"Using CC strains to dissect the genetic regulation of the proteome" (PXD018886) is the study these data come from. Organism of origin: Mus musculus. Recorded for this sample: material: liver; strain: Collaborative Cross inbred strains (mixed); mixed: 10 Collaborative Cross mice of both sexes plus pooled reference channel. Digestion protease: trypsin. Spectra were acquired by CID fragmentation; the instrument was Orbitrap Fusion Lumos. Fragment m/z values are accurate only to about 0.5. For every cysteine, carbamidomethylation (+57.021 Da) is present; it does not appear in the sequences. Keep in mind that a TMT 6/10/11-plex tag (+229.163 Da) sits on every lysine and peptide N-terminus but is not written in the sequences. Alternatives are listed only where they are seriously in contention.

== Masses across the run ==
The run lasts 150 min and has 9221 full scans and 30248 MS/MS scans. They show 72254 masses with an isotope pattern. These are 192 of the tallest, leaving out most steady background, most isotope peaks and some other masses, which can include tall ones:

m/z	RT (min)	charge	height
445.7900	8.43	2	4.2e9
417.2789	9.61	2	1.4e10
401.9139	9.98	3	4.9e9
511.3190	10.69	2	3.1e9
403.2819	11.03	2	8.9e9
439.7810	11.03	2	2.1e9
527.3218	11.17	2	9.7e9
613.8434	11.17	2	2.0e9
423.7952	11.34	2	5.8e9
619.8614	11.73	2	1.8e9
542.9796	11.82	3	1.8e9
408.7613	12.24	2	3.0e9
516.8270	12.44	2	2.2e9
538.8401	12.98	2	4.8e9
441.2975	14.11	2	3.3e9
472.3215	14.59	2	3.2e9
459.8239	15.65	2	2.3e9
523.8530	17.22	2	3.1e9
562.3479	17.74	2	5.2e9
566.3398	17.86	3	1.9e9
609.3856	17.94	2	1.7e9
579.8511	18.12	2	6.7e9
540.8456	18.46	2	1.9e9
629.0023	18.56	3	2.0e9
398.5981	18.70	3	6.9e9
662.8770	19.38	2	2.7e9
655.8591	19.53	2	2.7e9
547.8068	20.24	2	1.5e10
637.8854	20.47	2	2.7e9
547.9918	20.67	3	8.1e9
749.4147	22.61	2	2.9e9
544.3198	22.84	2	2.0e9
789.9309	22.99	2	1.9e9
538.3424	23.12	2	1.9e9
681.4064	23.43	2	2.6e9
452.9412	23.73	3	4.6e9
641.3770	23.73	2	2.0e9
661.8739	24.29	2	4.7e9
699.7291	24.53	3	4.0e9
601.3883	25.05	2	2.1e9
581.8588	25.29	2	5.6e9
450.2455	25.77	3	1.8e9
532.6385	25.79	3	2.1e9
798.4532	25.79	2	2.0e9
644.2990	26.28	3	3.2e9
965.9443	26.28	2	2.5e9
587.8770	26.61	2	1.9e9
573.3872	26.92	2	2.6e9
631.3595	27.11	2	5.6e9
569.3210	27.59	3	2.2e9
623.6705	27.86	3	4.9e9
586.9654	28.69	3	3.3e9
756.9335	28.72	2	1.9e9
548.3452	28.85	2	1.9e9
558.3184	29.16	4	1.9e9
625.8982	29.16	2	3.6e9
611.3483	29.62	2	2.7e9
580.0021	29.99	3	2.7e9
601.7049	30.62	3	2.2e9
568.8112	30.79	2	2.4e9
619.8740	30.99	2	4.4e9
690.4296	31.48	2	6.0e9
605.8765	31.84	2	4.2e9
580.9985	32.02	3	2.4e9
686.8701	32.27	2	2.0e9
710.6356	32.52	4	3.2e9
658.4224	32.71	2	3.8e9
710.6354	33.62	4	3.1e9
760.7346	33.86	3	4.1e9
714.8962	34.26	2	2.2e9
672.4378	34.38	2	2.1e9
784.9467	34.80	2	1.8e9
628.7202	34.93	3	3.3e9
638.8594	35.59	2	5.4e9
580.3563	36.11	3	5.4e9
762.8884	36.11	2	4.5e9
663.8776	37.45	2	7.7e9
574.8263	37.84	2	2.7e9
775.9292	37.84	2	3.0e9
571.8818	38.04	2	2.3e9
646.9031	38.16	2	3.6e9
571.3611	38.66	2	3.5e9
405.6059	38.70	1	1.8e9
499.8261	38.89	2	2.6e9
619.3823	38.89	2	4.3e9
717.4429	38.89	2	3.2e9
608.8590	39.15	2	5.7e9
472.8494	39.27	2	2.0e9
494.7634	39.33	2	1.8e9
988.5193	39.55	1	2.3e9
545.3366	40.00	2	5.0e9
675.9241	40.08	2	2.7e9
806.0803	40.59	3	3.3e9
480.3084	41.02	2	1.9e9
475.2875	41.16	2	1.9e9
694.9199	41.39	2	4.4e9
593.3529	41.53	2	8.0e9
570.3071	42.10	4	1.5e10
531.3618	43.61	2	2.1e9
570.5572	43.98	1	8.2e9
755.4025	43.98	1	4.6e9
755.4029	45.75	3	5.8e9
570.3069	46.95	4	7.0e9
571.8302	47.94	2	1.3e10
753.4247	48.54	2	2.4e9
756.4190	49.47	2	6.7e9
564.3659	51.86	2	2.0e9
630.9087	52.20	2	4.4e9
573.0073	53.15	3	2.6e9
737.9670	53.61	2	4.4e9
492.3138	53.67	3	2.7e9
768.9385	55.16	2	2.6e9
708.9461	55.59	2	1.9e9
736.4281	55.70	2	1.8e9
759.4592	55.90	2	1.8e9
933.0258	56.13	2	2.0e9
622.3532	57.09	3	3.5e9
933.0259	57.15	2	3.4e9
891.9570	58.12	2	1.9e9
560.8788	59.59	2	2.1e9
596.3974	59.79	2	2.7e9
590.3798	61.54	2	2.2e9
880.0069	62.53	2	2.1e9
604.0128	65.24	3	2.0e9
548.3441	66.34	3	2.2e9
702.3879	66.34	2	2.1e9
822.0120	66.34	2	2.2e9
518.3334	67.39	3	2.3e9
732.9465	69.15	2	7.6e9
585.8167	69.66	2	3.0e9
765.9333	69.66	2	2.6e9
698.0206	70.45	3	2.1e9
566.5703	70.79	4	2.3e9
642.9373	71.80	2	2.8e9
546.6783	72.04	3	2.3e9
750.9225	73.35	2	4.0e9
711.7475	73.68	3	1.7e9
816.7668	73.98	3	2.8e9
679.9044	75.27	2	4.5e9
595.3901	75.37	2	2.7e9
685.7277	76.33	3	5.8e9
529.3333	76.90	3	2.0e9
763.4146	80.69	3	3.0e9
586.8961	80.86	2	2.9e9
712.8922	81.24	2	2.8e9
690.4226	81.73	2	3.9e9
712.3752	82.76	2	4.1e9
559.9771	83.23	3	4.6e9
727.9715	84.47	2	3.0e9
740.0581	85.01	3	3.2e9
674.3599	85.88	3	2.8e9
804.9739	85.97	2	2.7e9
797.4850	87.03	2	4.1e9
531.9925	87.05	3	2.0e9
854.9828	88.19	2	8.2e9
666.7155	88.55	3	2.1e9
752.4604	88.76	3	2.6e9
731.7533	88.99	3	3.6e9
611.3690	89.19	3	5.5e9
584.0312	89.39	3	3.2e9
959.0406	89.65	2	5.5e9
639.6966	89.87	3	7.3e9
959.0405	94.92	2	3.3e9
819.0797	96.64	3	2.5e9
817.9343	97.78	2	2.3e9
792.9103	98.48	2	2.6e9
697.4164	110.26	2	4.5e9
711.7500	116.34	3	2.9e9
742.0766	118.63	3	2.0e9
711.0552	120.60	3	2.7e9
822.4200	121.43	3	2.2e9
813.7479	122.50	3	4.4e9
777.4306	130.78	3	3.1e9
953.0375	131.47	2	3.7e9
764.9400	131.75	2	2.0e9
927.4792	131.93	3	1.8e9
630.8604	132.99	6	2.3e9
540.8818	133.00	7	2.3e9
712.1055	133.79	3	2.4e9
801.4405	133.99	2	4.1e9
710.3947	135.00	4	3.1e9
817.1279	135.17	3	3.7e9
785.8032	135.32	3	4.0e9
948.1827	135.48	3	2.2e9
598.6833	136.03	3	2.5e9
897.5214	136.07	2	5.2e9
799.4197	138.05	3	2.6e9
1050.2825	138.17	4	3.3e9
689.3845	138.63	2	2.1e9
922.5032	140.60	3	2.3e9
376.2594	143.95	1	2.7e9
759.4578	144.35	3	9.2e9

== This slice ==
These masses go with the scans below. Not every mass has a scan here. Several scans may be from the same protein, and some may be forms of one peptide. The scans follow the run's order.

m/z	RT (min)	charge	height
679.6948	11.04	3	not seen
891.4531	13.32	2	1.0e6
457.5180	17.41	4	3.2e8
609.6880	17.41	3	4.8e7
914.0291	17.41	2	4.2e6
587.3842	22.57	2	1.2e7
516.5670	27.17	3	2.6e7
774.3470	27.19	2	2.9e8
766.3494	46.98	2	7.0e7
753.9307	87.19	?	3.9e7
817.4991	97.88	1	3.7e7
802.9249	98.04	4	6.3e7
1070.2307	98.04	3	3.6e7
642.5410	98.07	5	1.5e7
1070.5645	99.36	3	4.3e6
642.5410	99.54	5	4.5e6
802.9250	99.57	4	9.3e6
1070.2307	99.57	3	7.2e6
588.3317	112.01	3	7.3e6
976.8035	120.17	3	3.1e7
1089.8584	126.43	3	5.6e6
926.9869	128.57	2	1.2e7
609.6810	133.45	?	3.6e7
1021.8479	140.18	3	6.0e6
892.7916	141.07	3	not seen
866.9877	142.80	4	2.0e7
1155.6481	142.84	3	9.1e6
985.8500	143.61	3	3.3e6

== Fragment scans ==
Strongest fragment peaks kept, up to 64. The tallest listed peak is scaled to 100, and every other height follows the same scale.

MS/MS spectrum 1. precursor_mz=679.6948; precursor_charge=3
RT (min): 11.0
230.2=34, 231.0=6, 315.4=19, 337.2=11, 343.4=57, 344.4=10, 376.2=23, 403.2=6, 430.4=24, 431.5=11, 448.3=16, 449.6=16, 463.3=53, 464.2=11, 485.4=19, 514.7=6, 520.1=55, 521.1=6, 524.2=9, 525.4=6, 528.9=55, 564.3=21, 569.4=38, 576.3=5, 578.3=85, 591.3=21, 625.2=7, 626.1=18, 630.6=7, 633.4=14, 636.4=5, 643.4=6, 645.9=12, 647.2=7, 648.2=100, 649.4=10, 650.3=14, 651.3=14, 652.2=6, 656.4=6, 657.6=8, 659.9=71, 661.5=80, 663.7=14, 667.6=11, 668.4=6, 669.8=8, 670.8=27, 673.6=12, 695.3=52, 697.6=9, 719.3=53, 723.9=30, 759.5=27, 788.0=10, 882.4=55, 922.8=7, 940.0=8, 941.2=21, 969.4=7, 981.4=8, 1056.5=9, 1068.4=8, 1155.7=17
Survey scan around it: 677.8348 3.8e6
Match: VRPASSAASVYAGAGGSGSR
Estimated probability: 99%
Protein: Keratin, type I cytoskeletal 18 (Krt18, P05784) (or a close relative)
Assignments: 463.3 is y5; 520.1 is y6; 591.3 is y7; 648.2 is y8; 719.3 is y9; 882.4 is y10; 981.4 is y11; 1068.4 is y12; 969.4 is b8; 1056.5 is b9; 528.9 is b9++; 1155.7 is b10; 578.3 is b10++; 659.9 is b11++; 695.3 is b12++; 723.9 is b13++; 759.5 is b14++; 788.0 is b15++; 636.4 is b4-NH3; 569.4 is b10-H2O++; 485.4 is b2 or b8++; 464.2 is y5 iso1; 521.1 is y6 iso1

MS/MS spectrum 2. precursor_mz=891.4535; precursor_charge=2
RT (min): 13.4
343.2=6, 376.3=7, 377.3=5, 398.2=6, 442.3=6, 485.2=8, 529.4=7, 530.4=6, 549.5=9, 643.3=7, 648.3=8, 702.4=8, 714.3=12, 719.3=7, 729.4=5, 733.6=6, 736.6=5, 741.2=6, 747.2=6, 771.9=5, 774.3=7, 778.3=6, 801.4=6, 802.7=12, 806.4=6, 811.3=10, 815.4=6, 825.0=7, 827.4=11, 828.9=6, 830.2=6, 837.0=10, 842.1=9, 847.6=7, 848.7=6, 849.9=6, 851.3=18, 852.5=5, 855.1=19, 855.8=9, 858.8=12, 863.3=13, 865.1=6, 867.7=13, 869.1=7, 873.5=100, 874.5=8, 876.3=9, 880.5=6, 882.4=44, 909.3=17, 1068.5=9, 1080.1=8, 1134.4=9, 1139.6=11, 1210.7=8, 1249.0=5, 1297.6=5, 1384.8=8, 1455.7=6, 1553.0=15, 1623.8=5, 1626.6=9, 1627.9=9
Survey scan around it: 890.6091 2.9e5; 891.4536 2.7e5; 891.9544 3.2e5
Against scan 1, the neutral mass is about 255.17 Da lighter. Shared peaks include that scan's y8, y9 and y12. Moved by the same mass: that scan's b8 to 714.3 (b6 here), b9 to 801.4 (b7 here).
Match: PASSAASVYAGAGGSGSR
Estimated probability: 99%
Protein: Keratin, type I cytoskeletal 18 (Krt18, P05784) (or a close relative)
Assignments: 648.3 is y8; 719.3 is y9; 1068.5 is y12; 1139.6 is y13; 1210.7 is y14; 1297.6 is y15; 1455.7 is y17; 398.2 is b2; 485.2 is b3; 643.3 is b5; 714.3 is b6; 801.4 is b7

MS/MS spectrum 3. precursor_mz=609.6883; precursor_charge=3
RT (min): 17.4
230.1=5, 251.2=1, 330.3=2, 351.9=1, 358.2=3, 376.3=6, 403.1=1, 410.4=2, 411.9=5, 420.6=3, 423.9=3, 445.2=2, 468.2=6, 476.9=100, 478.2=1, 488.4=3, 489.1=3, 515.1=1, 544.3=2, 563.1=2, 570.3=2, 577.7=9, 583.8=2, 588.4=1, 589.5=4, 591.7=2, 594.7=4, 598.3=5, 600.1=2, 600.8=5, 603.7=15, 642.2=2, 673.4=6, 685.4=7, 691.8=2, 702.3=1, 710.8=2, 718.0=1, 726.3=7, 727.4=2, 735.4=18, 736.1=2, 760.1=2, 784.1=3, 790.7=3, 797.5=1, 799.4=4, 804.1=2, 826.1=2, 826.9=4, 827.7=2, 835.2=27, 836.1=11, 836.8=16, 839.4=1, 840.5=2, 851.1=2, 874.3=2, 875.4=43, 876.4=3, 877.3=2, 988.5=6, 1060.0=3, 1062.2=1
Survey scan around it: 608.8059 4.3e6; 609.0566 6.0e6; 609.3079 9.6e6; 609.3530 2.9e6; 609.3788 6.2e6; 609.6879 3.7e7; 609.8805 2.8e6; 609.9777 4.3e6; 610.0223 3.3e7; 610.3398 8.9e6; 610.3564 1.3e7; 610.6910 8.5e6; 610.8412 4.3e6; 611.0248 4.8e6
Match: QSVESDIHGLRK
Estimated probability: 99%
Protein: Keratin, type I cytoskeletal 18 (Krt18, P05784) (or a close relative)
Assignments: 376.3 is y1; 476.9 is y6++; 577.7 is y8++; 735.4 is y11++; 544.3 is b3; 673.4 is b4; 875.4 is b6; 988.5 is b7; 591.7 is b9++; 685.4 is y4-NH3; 603.7 is precursor-H2O+++; 876.4 is b6 iso1

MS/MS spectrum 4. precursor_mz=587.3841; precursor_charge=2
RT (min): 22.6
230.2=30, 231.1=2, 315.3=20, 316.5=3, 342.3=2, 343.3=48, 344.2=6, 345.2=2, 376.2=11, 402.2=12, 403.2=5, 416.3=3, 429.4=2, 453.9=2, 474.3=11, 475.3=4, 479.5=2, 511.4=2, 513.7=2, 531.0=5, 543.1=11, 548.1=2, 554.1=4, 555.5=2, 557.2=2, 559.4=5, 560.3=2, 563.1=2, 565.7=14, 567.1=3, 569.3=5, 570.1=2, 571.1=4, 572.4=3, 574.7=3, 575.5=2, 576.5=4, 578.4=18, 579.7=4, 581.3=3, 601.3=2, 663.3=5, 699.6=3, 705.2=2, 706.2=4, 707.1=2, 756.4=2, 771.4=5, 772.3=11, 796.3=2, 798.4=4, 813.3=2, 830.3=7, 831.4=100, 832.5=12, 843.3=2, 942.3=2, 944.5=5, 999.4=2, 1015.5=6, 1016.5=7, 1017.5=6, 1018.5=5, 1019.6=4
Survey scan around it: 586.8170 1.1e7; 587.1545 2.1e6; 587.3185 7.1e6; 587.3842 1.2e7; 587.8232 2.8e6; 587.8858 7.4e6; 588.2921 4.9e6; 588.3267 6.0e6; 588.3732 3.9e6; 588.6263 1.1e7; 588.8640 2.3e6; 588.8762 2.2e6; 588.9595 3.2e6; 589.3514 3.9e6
Match: LPASTVK
Estimated probability: 55%
Protein: Ladinin-1 (Lad1, P57016), if the peptide is right
Assignments: 376.2 is y1; 576.5 is y3; 663.3 is y4; 831.4 is y6; 343.3 is b1; 511.4 is b3; 798.4 is b6; 559.4 is y3-NH3; 315.3 is a1; 578.4 is precursor-H2O++; 560.3 is y3-NH3 iso1; 832.5 is y6 iso1

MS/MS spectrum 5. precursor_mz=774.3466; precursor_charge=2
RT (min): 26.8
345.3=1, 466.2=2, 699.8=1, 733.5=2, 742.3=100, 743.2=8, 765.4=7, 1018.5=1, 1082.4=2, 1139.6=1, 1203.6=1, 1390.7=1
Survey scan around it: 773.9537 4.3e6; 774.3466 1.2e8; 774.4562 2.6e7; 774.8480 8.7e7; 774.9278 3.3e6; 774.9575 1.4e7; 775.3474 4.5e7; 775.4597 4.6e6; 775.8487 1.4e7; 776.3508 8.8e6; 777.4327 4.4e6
Match: DCM[Oxidation]LGMEFSGR
Estimated probability: 85%
Protein: Fatty acid synthase (Fasn, P19096)
Assignments: 466.2 is y4; 345.3 is b1

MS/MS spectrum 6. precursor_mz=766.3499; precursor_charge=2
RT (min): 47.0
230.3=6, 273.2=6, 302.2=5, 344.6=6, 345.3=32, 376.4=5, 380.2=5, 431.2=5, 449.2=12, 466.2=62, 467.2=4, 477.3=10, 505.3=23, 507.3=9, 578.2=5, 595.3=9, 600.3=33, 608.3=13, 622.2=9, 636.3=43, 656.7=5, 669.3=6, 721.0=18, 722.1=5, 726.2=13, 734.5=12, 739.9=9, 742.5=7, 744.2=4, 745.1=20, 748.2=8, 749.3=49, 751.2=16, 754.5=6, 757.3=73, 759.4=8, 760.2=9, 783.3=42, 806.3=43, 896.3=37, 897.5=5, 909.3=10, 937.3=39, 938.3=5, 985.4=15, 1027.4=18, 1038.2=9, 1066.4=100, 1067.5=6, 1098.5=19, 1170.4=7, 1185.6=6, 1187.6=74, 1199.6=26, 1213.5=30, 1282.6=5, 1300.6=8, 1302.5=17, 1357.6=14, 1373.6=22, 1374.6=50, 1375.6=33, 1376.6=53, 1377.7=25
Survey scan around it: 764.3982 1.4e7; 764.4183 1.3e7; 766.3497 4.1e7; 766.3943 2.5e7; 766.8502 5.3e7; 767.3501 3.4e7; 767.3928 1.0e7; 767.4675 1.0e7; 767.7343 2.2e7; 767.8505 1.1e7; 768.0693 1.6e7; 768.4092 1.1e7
Match: DCMLGMEFSGR
Estimated probability: 99%
Protein: Fatty acid synthase (Fasn, P19096)
Assignments: 466.2 is y4; 595.3 is y5; 726.2 is y6; 783.3 is y7; 896.3 is y8; 1027.4 is y9; 1187.6 is y10; 345.3 is b1; 636.3 is b3; 749.3 is b4; 806.3 is b5; 937.3 is b6; 1066.4 is b7; 1213.5 is b8; 1300.6 is b9; 1357.6 is b10; 302.2 is y3-NH3; 578.2 is y5-NH3; 1170.4 is y10-NH3; 1282.6 is b9-H2O; 477.3 is a2; 608.3 is a3; 505.3 is b2 or y9-H2O++; 757.3 is precursor-H2O++; 467.2 is y4 iso1; 897.5 is y8 iso1; 938.3 is b6 iso1; 1067.5 is b7 iso1

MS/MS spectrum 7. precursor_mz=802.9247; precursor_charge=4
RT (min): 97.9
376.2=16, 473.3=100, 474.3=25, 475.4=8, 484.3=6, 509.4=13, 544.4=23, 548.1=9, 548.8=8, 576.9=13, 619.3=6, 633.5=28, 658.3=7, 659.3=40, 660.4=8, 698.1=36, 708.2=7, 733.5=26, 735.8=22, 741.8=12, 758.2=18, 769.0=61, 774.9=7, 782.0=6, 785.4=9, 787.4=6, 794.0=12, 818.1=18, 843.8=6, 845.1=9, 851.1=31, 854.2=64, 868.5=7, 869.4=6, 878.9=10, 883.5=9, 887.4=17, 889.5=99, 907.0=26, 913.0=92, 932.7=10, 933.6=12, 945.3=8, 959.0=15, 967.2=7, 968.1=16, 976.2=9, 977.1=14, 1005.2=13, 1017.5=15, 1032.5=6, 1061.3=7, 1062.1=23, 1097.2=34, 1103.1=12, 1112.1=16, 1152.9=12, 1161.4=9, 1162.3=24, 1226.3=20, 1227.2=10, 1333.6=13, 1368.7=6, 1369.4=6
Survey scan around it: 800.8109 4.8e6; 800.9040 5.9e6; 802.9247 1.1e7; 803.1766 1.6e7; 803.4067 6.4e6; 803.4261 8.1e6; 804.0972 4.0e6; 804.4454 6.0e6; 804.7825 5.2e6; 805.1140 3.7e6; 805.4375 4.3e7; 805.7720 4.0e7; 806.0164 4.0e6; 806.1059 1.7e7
Match: NHEEEVQGLEAQIASSGLTVEVDAPK
Estimated probability: 99%
Protein: Keratin, type I cytoskeletal 18 (Krt18, P05784) (or a close relative)
Assignments: 376.2 is y1; 473.3 is y2; 544.4 is y3; 659.3 is y4; 887.4 is y6; 868.5 is b5; 484.3 is b6++; 576.9 is b8++; 633.5 is b9++; 698.1 is b10++; 733.5 is b11++; 854.2 is b13++; 889.5 is b14++; 1005.2 is b17++; 1112.1 is b19++; 1161.4 is b20++; 1226.3 is b21++; 1333.6 is b23++; 1368.7 is b24++; 845.1 is b13-H2O++; 1103.1 is b19-H2O++; 474.3 is y2 iso1; 660.4 is y4 iso1

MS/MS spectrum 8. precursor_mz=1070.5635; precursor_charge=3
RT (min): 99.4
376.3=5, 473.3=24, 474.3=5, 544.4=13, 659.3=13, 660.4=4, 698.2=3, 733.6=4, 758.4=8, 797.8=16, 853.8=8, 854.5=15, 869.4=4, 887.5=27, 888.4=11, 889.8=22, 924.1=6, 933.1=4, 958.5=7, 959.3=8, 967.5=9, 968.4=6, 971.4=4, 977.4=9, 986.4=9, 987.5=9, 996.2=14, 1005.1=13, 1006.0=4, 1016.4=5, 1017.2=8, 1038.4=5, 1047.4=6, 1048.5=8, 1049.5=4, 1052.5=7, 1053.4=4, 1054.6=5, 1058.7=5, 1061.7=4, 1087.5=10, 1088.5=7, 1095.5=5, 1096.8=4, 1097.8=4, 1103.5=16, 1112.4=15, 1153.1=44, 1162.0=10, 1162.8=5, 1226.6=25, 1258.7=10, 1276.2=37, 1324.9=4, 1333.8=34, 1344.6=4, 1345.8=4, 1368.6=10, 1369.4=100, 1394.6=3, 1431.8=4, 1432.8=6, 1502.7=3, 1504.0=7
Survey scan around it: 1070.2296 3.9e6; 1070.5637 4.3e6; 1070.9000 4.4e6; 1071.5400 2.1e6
Match: N[Deamidated]HEEEVQGLEAQIASSGLTVEVDAPK
Estimated probability: 40%
Alternatives: NHEEEVQGLEAQ[Deamidated]IASSGLTVEVDAPK (prob. 20%); NHEEEVQ[Deamidated]GLEAQIASSGLTVEVDAPK (prob. 5%)
The doubt is over which residue is modified.
Protein: Keratin, type I cytoskeletal 18 (Krt18, P05784) (or a close relative), if the peptide is right
Assignments for the first candidate: 376.3 is y1; 473.3 is y2; 659.3 is y4; 758.4 is y5; 887.5 is y6; 986.4 is y7; 1087.5 is y8; 1344.6 is y11; 1431.8 is y12; 1502.7 is y13; 869.4 is b5; 797.8 is b12++; 854.5 is b13++; 889.8 is b14++; 977.4 is b16++; 1162.0 is b20++; 1276.2 is b22++; 1333.8 is b23++; 1369.4 is b24++; 1103.5 is b19-H2O++; 1153.1 is b20-H2O++; 544.4 is y3 or y8++; 1226.6 is b21++ or y22-H2O++; 474.3 is y2 iso1; 660.4 is y4 iso1; 888.4 is y6 iso1; 1088.5 is y8 iso1; 1345.8 is y11 iso1

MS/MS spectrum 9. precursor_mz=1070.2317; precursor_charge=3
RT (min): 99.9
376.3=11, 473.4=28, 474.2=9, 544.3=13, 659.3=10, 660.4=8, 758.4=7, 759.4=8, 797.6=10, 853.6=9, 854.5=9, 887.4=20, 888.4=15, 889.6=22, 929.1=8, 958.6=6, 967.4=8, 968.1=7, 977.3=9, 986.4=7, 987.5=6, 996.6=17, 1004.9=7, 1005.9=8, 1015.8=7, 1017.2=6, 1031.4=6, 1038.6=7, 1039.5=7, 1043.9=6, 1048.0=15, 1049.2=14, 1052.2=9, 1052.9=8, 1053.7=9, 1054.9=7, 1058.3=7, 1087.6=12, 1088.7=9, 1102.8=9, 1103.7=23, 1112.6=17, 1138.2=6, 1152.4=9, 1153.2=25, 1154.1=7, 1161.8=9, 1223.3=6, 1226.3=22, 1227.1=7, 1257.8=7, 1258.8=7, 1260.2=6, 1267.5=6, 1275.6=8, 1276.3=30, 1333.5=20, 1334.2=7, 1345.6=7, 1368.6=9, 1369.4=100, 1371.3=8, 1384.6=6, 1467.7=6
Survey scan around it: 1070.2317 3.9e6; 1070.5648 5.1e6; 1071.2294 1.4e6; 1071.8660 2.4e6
Same neutral mass as scan 7, at another charge, but 2 min later. The peaks in common include that scan's b21++, b23++, b24++, y1, y2, y3, y4 and y6.
Match: NHEEEVQGLEAQIASSGLTVEVDAPK
Estimated probability: 99%
Protein: Keratin, type I cytoskeletal 18 (Krt18, P05784) (or a close relative)
Assignments: 376.3 is y1; 473.4 is y2; 544.3 is y3; 659.3 is y4; 758.4 is y5; 887.4 is y6; 986.4 is y7; 1087.6 is y8; 1257.8 is y10; 967.4 is b6; 1152.4 is b8; 797.6 is b12++; 889.6 is b14++; 1004.9 is b17++; 1161.8 is b20++; 1226.3 is b21++; 1275.6 is b22++; 1333.5 is b23++; 1368.6 is b24++; 474.2 is y2 iso1; 1088.7 is y8 iso1

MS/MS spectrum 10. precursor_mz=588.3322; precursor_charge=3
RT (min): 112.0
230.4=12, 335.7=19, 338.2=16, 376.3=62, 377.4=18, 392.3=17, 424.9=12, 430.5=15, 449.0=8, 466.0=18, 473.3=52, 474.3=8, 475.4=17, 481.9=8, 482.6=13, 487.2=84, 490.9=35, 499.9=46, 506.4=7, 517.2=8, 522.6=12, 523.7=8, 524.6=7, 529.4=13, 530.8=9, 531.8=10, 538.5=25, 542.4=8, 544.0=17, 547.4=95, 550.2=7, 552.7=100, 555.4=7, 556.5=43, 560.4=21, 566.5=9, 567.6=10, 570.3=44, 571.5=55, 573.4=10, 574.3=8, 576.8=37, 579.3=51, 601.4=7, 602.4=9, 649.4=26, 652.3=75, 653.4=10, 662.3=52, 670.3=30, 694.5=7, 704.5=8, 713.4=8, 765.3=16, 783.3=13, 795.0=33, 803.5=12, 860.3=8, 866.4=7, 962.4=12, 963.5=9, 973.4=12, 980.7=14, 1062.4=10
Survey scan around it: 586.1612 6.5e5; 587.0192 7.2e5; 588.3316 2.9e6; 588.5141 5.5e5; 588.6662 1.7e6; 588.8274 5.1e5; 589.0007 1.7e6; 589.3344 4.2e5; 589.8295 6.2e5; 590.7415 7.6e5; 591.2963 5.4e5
Match: AAAQVLNTLWQYR
Estimated probability: 99%
Protein: Plakophilin-4 (Pkp4, Q68FH0)
Assignments: 338.2 is y2; 466.0 is y3; 652.3 is y4; 765.3 is y5; 866.4 is y6; 490.9 is y7++; 547.4 is y8++; 571.5 is b4; 670.3 is b5; 783.3 is b6; 392.3 is b6++; 499.9 is b8++; 556.5 is b9++; 649.4 is b10++; 713.4 is b11++; 795.0 is b12++; 481.9 is y7-H2O++; 704.5 is b11-H2O++; 980.7 is y7 or b8-H2O; 653.4 is y4 iso1

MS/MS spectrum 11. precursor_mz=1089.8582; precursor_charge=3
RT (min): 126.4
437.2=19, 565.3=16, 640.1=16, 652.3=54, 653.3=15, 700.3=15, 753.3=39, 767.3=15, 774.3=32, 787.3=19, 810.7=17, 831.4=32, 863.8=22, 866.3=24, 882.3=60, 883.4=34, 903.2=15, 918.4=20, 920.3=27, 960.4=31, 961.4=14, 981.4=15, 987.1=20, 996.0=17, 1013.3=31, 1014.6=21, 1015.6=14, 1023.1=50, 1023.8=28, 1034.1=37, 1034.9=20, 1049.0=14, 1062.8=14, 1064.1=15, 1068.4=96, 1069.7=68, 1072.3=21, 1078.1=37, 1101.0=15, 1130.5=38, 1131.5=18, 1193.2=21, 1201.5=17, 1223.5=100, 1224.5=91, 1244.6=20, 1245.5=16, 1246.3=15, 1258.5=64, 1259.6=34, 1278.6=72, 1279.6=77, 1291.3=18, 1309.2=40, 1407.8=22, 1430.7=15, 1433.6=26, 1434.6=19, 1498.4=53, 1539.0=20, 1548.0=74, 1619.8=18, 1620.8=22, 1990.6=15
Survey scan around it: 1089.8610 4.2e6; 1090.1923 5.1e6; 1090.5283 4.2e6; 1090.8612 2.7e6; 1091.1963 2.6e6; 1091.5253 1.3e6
Match: EAQAAMEGLNGQDLM[Oxidation]GQPISVDWCFVR
Estimated probability: 90%
Alternatives: PYQGVGSSSMPLWDFQGSTM[Oxidation]LTSQYVR (prob. 5%)
More than one sequence is compatible with the scan.
Protein: RNA-binding protein 8A (Rbm8a, Q9CWZ3)
Assignments for the first candidate: 767.3 is y5; 882.3 is y6; 981.4 is y7; 1068.4 is y8; 1278.6 is y10; 920.3 is y15++; 1069.7 is y18++; 700.3 is b5; 831.4 is b6; 960.4 is b7; 1130.5 is b9; 1244.6 is b10; 903.2 is b15++; 883.4 is y6 iso1; 961.4 is b7 iso1; 1131.5 is b9 iso1; 1245.5 is b10 iso1

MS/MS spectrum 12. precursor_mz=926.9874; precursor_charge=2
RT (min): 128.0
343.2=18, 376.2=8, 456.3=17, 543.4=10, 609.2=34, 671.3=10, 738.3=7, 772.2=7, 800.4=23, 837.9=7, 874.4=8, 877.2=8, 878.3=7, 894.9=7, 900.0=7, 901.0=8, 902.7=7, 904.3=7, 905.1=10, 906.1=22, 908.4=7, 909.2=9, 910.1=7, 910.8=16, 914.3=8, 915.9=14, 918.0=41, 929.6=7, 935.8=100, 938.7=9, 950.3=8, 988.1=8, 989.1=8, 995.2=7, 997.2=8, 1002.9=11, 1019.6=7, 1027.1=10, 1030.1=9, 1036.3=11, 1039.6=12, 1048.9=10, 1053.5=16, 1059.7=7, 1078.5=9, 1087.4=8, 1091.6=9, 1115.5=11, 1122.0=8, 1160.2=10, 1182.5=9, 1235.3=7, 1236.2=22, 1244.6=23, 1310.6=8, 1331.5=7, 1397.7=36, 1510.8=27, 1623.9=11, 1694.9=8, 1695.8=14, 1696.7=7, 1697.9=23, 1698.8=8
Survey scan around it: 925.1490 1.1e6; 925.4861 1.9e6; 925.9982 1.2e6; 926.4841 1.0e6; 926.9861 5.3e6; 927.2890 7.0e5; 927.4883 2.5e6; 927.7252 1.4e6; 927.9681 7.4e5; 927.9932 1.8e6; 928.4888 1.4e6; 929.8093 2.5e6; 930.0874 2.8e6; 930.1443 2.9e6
Match: LLSQEEWESLFSR
Estimated probability: 99%
Protein: Fatty acid synthase (Fasn, P19096)
Assignments: 609.2 is y5; 738.3 is y6; 1053.5 is y8; 1182.5 is y9; 1310.6 is y10; 1397.7 is y11; 1510.8 is y12; 343.2 is b1; 456.3 is b2; 543.4 is b3; 671.3 is b4; 800.4 is b5; 929.6 is b6; 1115.5 is b7; 1244.6 is b8; 1331.5 is b9; 918.0 is precursor-H2O++

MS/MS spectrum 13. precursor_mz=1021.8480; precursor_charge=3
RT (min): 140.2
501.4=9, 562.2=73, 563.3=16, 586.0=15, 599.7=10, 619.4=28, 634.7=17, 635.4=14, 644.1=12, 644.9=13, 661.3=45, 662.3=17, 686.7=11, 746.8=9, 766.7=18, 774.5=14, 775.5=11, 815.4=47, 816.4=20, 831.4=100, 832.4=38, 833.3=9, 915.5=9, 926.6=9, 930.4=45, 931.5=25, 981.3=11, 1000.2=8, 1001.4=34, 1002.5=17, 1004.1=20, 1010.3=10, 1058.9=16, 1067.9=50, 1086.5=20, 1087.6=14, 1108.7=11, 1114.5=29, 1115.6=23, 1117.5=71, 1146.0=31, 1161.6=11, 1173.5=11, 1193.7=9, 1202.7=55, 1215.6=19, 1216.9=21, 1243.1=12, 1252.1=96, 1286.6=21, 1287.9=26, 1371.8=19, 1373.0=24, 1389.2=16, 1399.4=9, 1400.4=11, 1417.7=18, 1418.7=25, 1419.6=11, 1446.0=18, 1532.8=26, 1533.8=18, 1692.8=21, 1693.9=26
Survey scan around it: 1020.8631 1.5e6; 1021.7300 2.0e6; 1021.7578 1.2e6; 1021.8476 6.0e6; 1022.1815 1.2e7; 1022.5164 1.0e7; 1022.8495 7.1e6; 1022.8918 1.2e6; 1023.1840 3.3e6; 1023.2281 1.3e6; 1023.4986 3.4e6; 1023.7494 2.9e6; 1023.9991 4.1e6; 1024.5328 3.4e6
Match: SSSQPVWLTAMDCPTSGVVGLVNCLR
Estimated probability: 99%
Protein: Fatty acid synthase (Fasn, P19096)
Assignments: 562.2 is y4; 661.3 is y5; 774.5 is y6; 831.4 is y7; 930.4 is y8; 1086.5 is y10; 1173.5 is y11; 1371.8 is y13; 686.7 is y13++; 619.4 is b4; 815.4 is b6; 1001.4 is b7; 501.4 is b7++; 1114.5 is b8; 1215.6 is b9; 1286.6 is b10; 1417.7 is b11; 1532.8 is b12; 1692.8 is b13; 1067.9 is b18++; 1117.5 is b19++; 1146.0 is b20++; 1252.1 is b22++; 1389.2 is b24++; 563.3 is y4 iso1; 662.3 is y5 iso1; 816.4 is b6 iso1; 832.4 is y7 iso1; 931.5 is y8 iso1; 1002.5 is b7 iso1; 1087.6 is y10 iso1; 1115.6 is b8 iso1; 1533.8 is b12 iso1; 1693.9 is b13 iso1

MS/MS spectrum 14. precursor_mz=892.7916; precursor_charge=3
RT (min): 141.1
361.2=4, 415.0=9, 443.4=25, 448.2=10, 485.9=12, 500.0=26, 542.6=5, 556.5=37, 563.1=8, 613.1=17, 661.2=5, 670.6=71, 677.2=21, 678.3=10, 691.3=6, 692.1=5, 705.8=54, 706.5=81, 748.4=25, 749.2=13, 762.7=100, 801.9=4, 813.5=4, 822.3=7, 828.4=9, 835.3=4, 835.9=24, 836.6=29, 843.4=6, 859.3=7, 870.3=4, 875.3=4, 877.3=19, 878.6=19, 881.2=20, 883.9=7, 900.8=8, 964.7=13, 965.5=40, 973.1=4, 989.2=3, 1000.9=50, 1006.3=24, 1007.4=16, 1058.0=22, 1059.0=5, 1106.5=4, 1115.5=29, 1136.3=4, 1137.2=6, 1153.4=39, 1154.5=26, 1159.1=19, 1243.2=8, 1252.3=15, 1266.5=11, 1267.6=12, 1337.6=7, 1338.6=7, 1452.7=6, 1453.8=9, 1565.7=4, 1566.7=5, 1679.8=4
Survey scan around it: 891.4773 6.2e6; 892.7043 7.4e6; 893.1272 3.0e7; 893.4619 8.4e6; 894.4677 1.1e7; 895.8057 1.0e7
Match: NVTFHGILLDALFEEANDSWR
Estimated probability: 99%
Protein: Fatty acid synthase (Fasn, P19096)
Assignments: 361.2 is y2; 448.2 is y3; 563.1 is y4; 677.2 is y5; 748.4 is y6; 877.3 is y7; 1006.3 is y8; 1153.4 is y9; 1266.5 is y10; 1337.6 is y11; 1452.7 is y12; 1565.7 is y13; 691.3 is b4; 828.4 is b5; 415.0 is b5++; 443.4 is b6++; 500.0 is b7++; 556.5 is b8++; 613.1 is b9++; 670.6 is b10++; 705.8 is b11++; 762.7 is b12++; 835.9 is b13++; 965.5 is b15++; 1000.9 is b16++; 1115.5 is b18++; 1159.1 is b19++; 859.3 is y7-H2O; 1136.3 is y9-NH3; 1058.0 is b17++ or y18-H2O++; 678.3 is y5 iso1; 749.2 is y6 iso1; 1007.4 is y8 iso1; 1154.5 is y9 iso1; 1338.6 is y11 iso1

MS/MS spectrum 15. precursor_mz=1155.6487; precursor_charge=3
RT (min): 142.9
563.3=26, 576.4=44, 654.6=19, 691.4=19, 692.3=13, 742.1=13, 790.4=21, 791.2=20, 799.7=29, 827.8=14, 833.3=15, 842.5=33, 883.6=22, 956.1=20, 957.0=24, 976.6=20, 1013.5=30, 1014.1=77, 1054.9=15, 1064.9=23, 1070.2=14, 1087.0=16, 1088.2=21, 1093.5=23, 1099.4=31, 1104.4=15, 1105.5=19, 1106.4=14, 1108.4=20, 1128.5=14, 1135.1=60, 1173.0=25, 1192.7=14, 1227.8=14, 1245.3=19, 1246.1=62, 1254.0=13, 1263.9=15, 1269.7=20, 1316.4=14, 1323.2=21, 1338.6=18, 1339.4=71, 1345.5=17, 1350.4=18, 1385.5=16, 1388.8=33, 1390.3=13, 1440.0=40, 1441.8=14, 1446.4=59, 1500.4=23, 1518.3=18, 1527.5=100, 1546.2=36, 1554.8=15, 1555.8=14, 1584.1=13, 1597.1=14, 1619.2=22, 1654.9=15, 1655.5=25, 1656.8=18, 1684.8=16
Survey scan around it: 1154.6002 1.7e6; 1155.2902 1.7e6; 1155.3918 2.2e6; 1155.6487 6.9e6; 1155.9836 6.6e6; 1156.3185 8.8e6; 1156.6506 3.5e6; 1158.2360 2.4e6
Match: AIPQEKPIFLSVEDTSFQWVDSLK
Estimated probability: 90%
Protein: Fatty acid synthase (Fasn, P19096)
Assignments: 576.4 is y3; 691.4 is y4; 790.4 is y5; 976.6 is y6; 1104.4 is y7; 1440.0 is y10; 1554.8 is y11; 842.5 is y12++; 563.3 is b6++; 742.1 is b9++; 956.1 is b13++; 1013.5 is b14++; 1245.3 is b18++; 1338.6 is y9 or b19++; 1555.8 is y11 iso1

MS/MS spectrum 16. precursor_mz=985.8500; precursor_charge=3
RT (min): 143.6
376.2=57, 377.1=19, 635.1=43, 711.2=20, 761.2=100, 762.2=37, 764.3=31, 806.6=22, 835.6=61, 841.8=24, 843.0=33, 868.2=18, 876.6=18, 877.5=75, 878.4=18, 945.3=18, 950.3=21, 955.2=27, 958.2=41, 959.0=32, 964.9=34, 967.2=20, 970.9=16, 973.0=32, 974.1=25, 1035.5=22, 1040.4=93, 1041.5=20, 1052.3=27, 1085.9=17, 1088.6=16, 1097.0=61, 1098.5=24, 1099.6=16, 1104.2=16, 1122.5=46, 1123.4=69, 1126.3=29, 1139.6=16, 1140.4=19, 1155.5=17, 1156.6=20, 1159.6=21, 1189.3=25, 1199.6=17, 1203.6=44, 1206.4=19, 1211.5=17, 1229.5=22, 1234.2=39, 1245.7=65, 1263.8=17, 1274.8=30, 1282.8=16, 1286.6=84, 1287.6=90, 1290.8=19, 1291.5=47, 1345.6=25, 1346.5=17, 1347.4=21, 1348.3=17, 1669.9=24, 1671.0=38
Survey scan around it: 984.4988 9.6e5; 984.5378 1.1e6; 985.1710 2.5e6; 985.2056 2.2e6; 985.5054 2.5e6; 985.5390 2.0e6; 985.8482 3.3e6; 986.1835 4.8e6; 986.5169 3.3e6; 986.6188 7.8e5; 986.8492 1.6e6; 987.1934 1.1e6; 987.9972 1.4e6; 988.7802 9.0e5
Match: CTQAAPLDSIPNLAAYYIDCIK
Estimated probability: 90%
Protein: Fatty acid synthase (Fasn, P19096)
Assignments: 376.2 is y1; 764.3 is y4; 877.5 is y5; 1203.6 is y7; 1345.6 is y9; 1669.9 is y12; 835.6 is y12++; 1098.5 is y17++; 761.2 is b5; 1286.6 is b10; 841.8 is b14++; 1097.0 is b18++; 1234.2 is b20++; 1290.8 is b21++; 1155.5 is b9-H2O; 868.2 is b15-H2O++; 1040.4 is y6 or b17++; 1274.8 is y8 or y21-H2O++; 377.1 is y1 iso1; 762.2 is b5 iso1; 878.4 is y5 iso1; 1346.5 is y9 iso1

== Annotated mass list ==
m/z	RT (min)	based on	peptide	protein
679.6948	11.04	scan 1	VRPASSAASVYAGAGGSGSR	Krt18 (or a close relative)
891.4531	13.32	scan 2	PASSAASVYAGAGGSGSR	Krt18 (or a close relative)
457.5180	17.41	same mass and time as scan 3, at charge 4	QSVESDIHGLRK	Krt18 (or a close relative)
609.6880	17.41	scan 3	QSVESDIHGLRK	Krt18 (or a close relative)
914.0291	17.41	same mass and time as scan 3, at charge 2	QSVESDIHGLRK	Krt18 (or a close relative)
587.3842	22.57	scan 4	LPASTVK (uncertain)	Lad1, if the peptide is right
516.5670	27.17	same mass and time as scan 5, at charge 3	DCM[Oxidation]LGMEFSGR	Fasn
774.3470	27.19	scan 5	DCM[Oxidation]LGMEFSGR	Fasn
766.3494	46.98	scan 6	DCMLGMEFSGR	Fasn
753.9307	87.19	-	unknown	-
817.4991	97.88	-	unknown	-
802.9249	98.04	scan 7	NHEEEVQGLEAQIASSGLTVEVDAPK	Krt18 (or a close relative)
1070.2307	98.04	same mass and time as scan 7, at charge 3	NHEEEVQGLEAQIASSGLTVEVDAPK	Krt18 (or a close relative)
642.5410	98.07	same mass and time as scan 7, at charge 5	NHEEEVQGLEAQIASSGLTVEVDAPK	Krt18 (or a close relative)
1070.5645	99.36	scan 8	N[Deamidated]HEEEVQGLEAQIASSGLTVEVDAPK (only a guess)	Krt18 (or a close relative), if the peptide is right
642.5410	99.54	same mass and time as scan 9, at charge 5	NHEEEVQGLEAQIASSGLTVEVDAPK	Krt18 (or a close relative)
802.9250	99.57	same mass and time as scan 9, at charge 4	NHEEEVQGLEAQIASSGLTVEVDAPK	Krt18 (or a close relative)
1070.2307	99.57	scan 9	NHEEEVQGLEAQIASSGLTVEVDAPK	Krt18 (or a close relative)
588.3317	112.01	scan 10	AAAQVLNTLWQYR	Pkp4
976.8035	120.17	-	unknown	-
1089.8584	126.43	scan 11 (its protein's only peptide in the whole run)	EAQAAMEGLNGQDLM[Oxidation]GQPISVDWCFVR	Rbm8a (rests on one peptide)
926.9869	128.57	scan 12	LLSQEEWESLFSR	Fasn
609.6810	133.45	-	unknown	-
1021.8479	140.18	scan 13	SSSQPVWLTAMDCPTSGVVGLVNCLR	Fasn
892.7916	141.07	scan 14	NVTFHGILLDALFEEANDSWR	Fasn
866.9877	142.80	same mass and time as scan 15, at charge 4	AIPQEKPIFLSVEDTSFQWVDSLK	Fasn
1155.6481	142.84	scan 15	AIPQEKPIFLSVEDTSFQWVDSLK	Fasn
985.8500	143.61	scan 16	CTQAAPLDSIPNLAAYYIDCIK	Fasn

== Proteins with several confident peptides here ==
- Scans 1, 2, 3, 7 and 9: 4 peptides of Keratin, type I cytoskeletal 18 (Krt18, P05784). These scans cover residues 27-46, 169-180 and 209-234 of its 423 residues. Scan 8 may belong here too.
- Scans 5, 6, 12, 13, 14, 15 and 16: 6 peptides of Fatty acid synthase (Fasn, P19096). These scans cover residues 1365-1377, 1400-1423, 1429-1454, 1589-1599, 1781-1801 and 2266-2287 of its 2504 residues.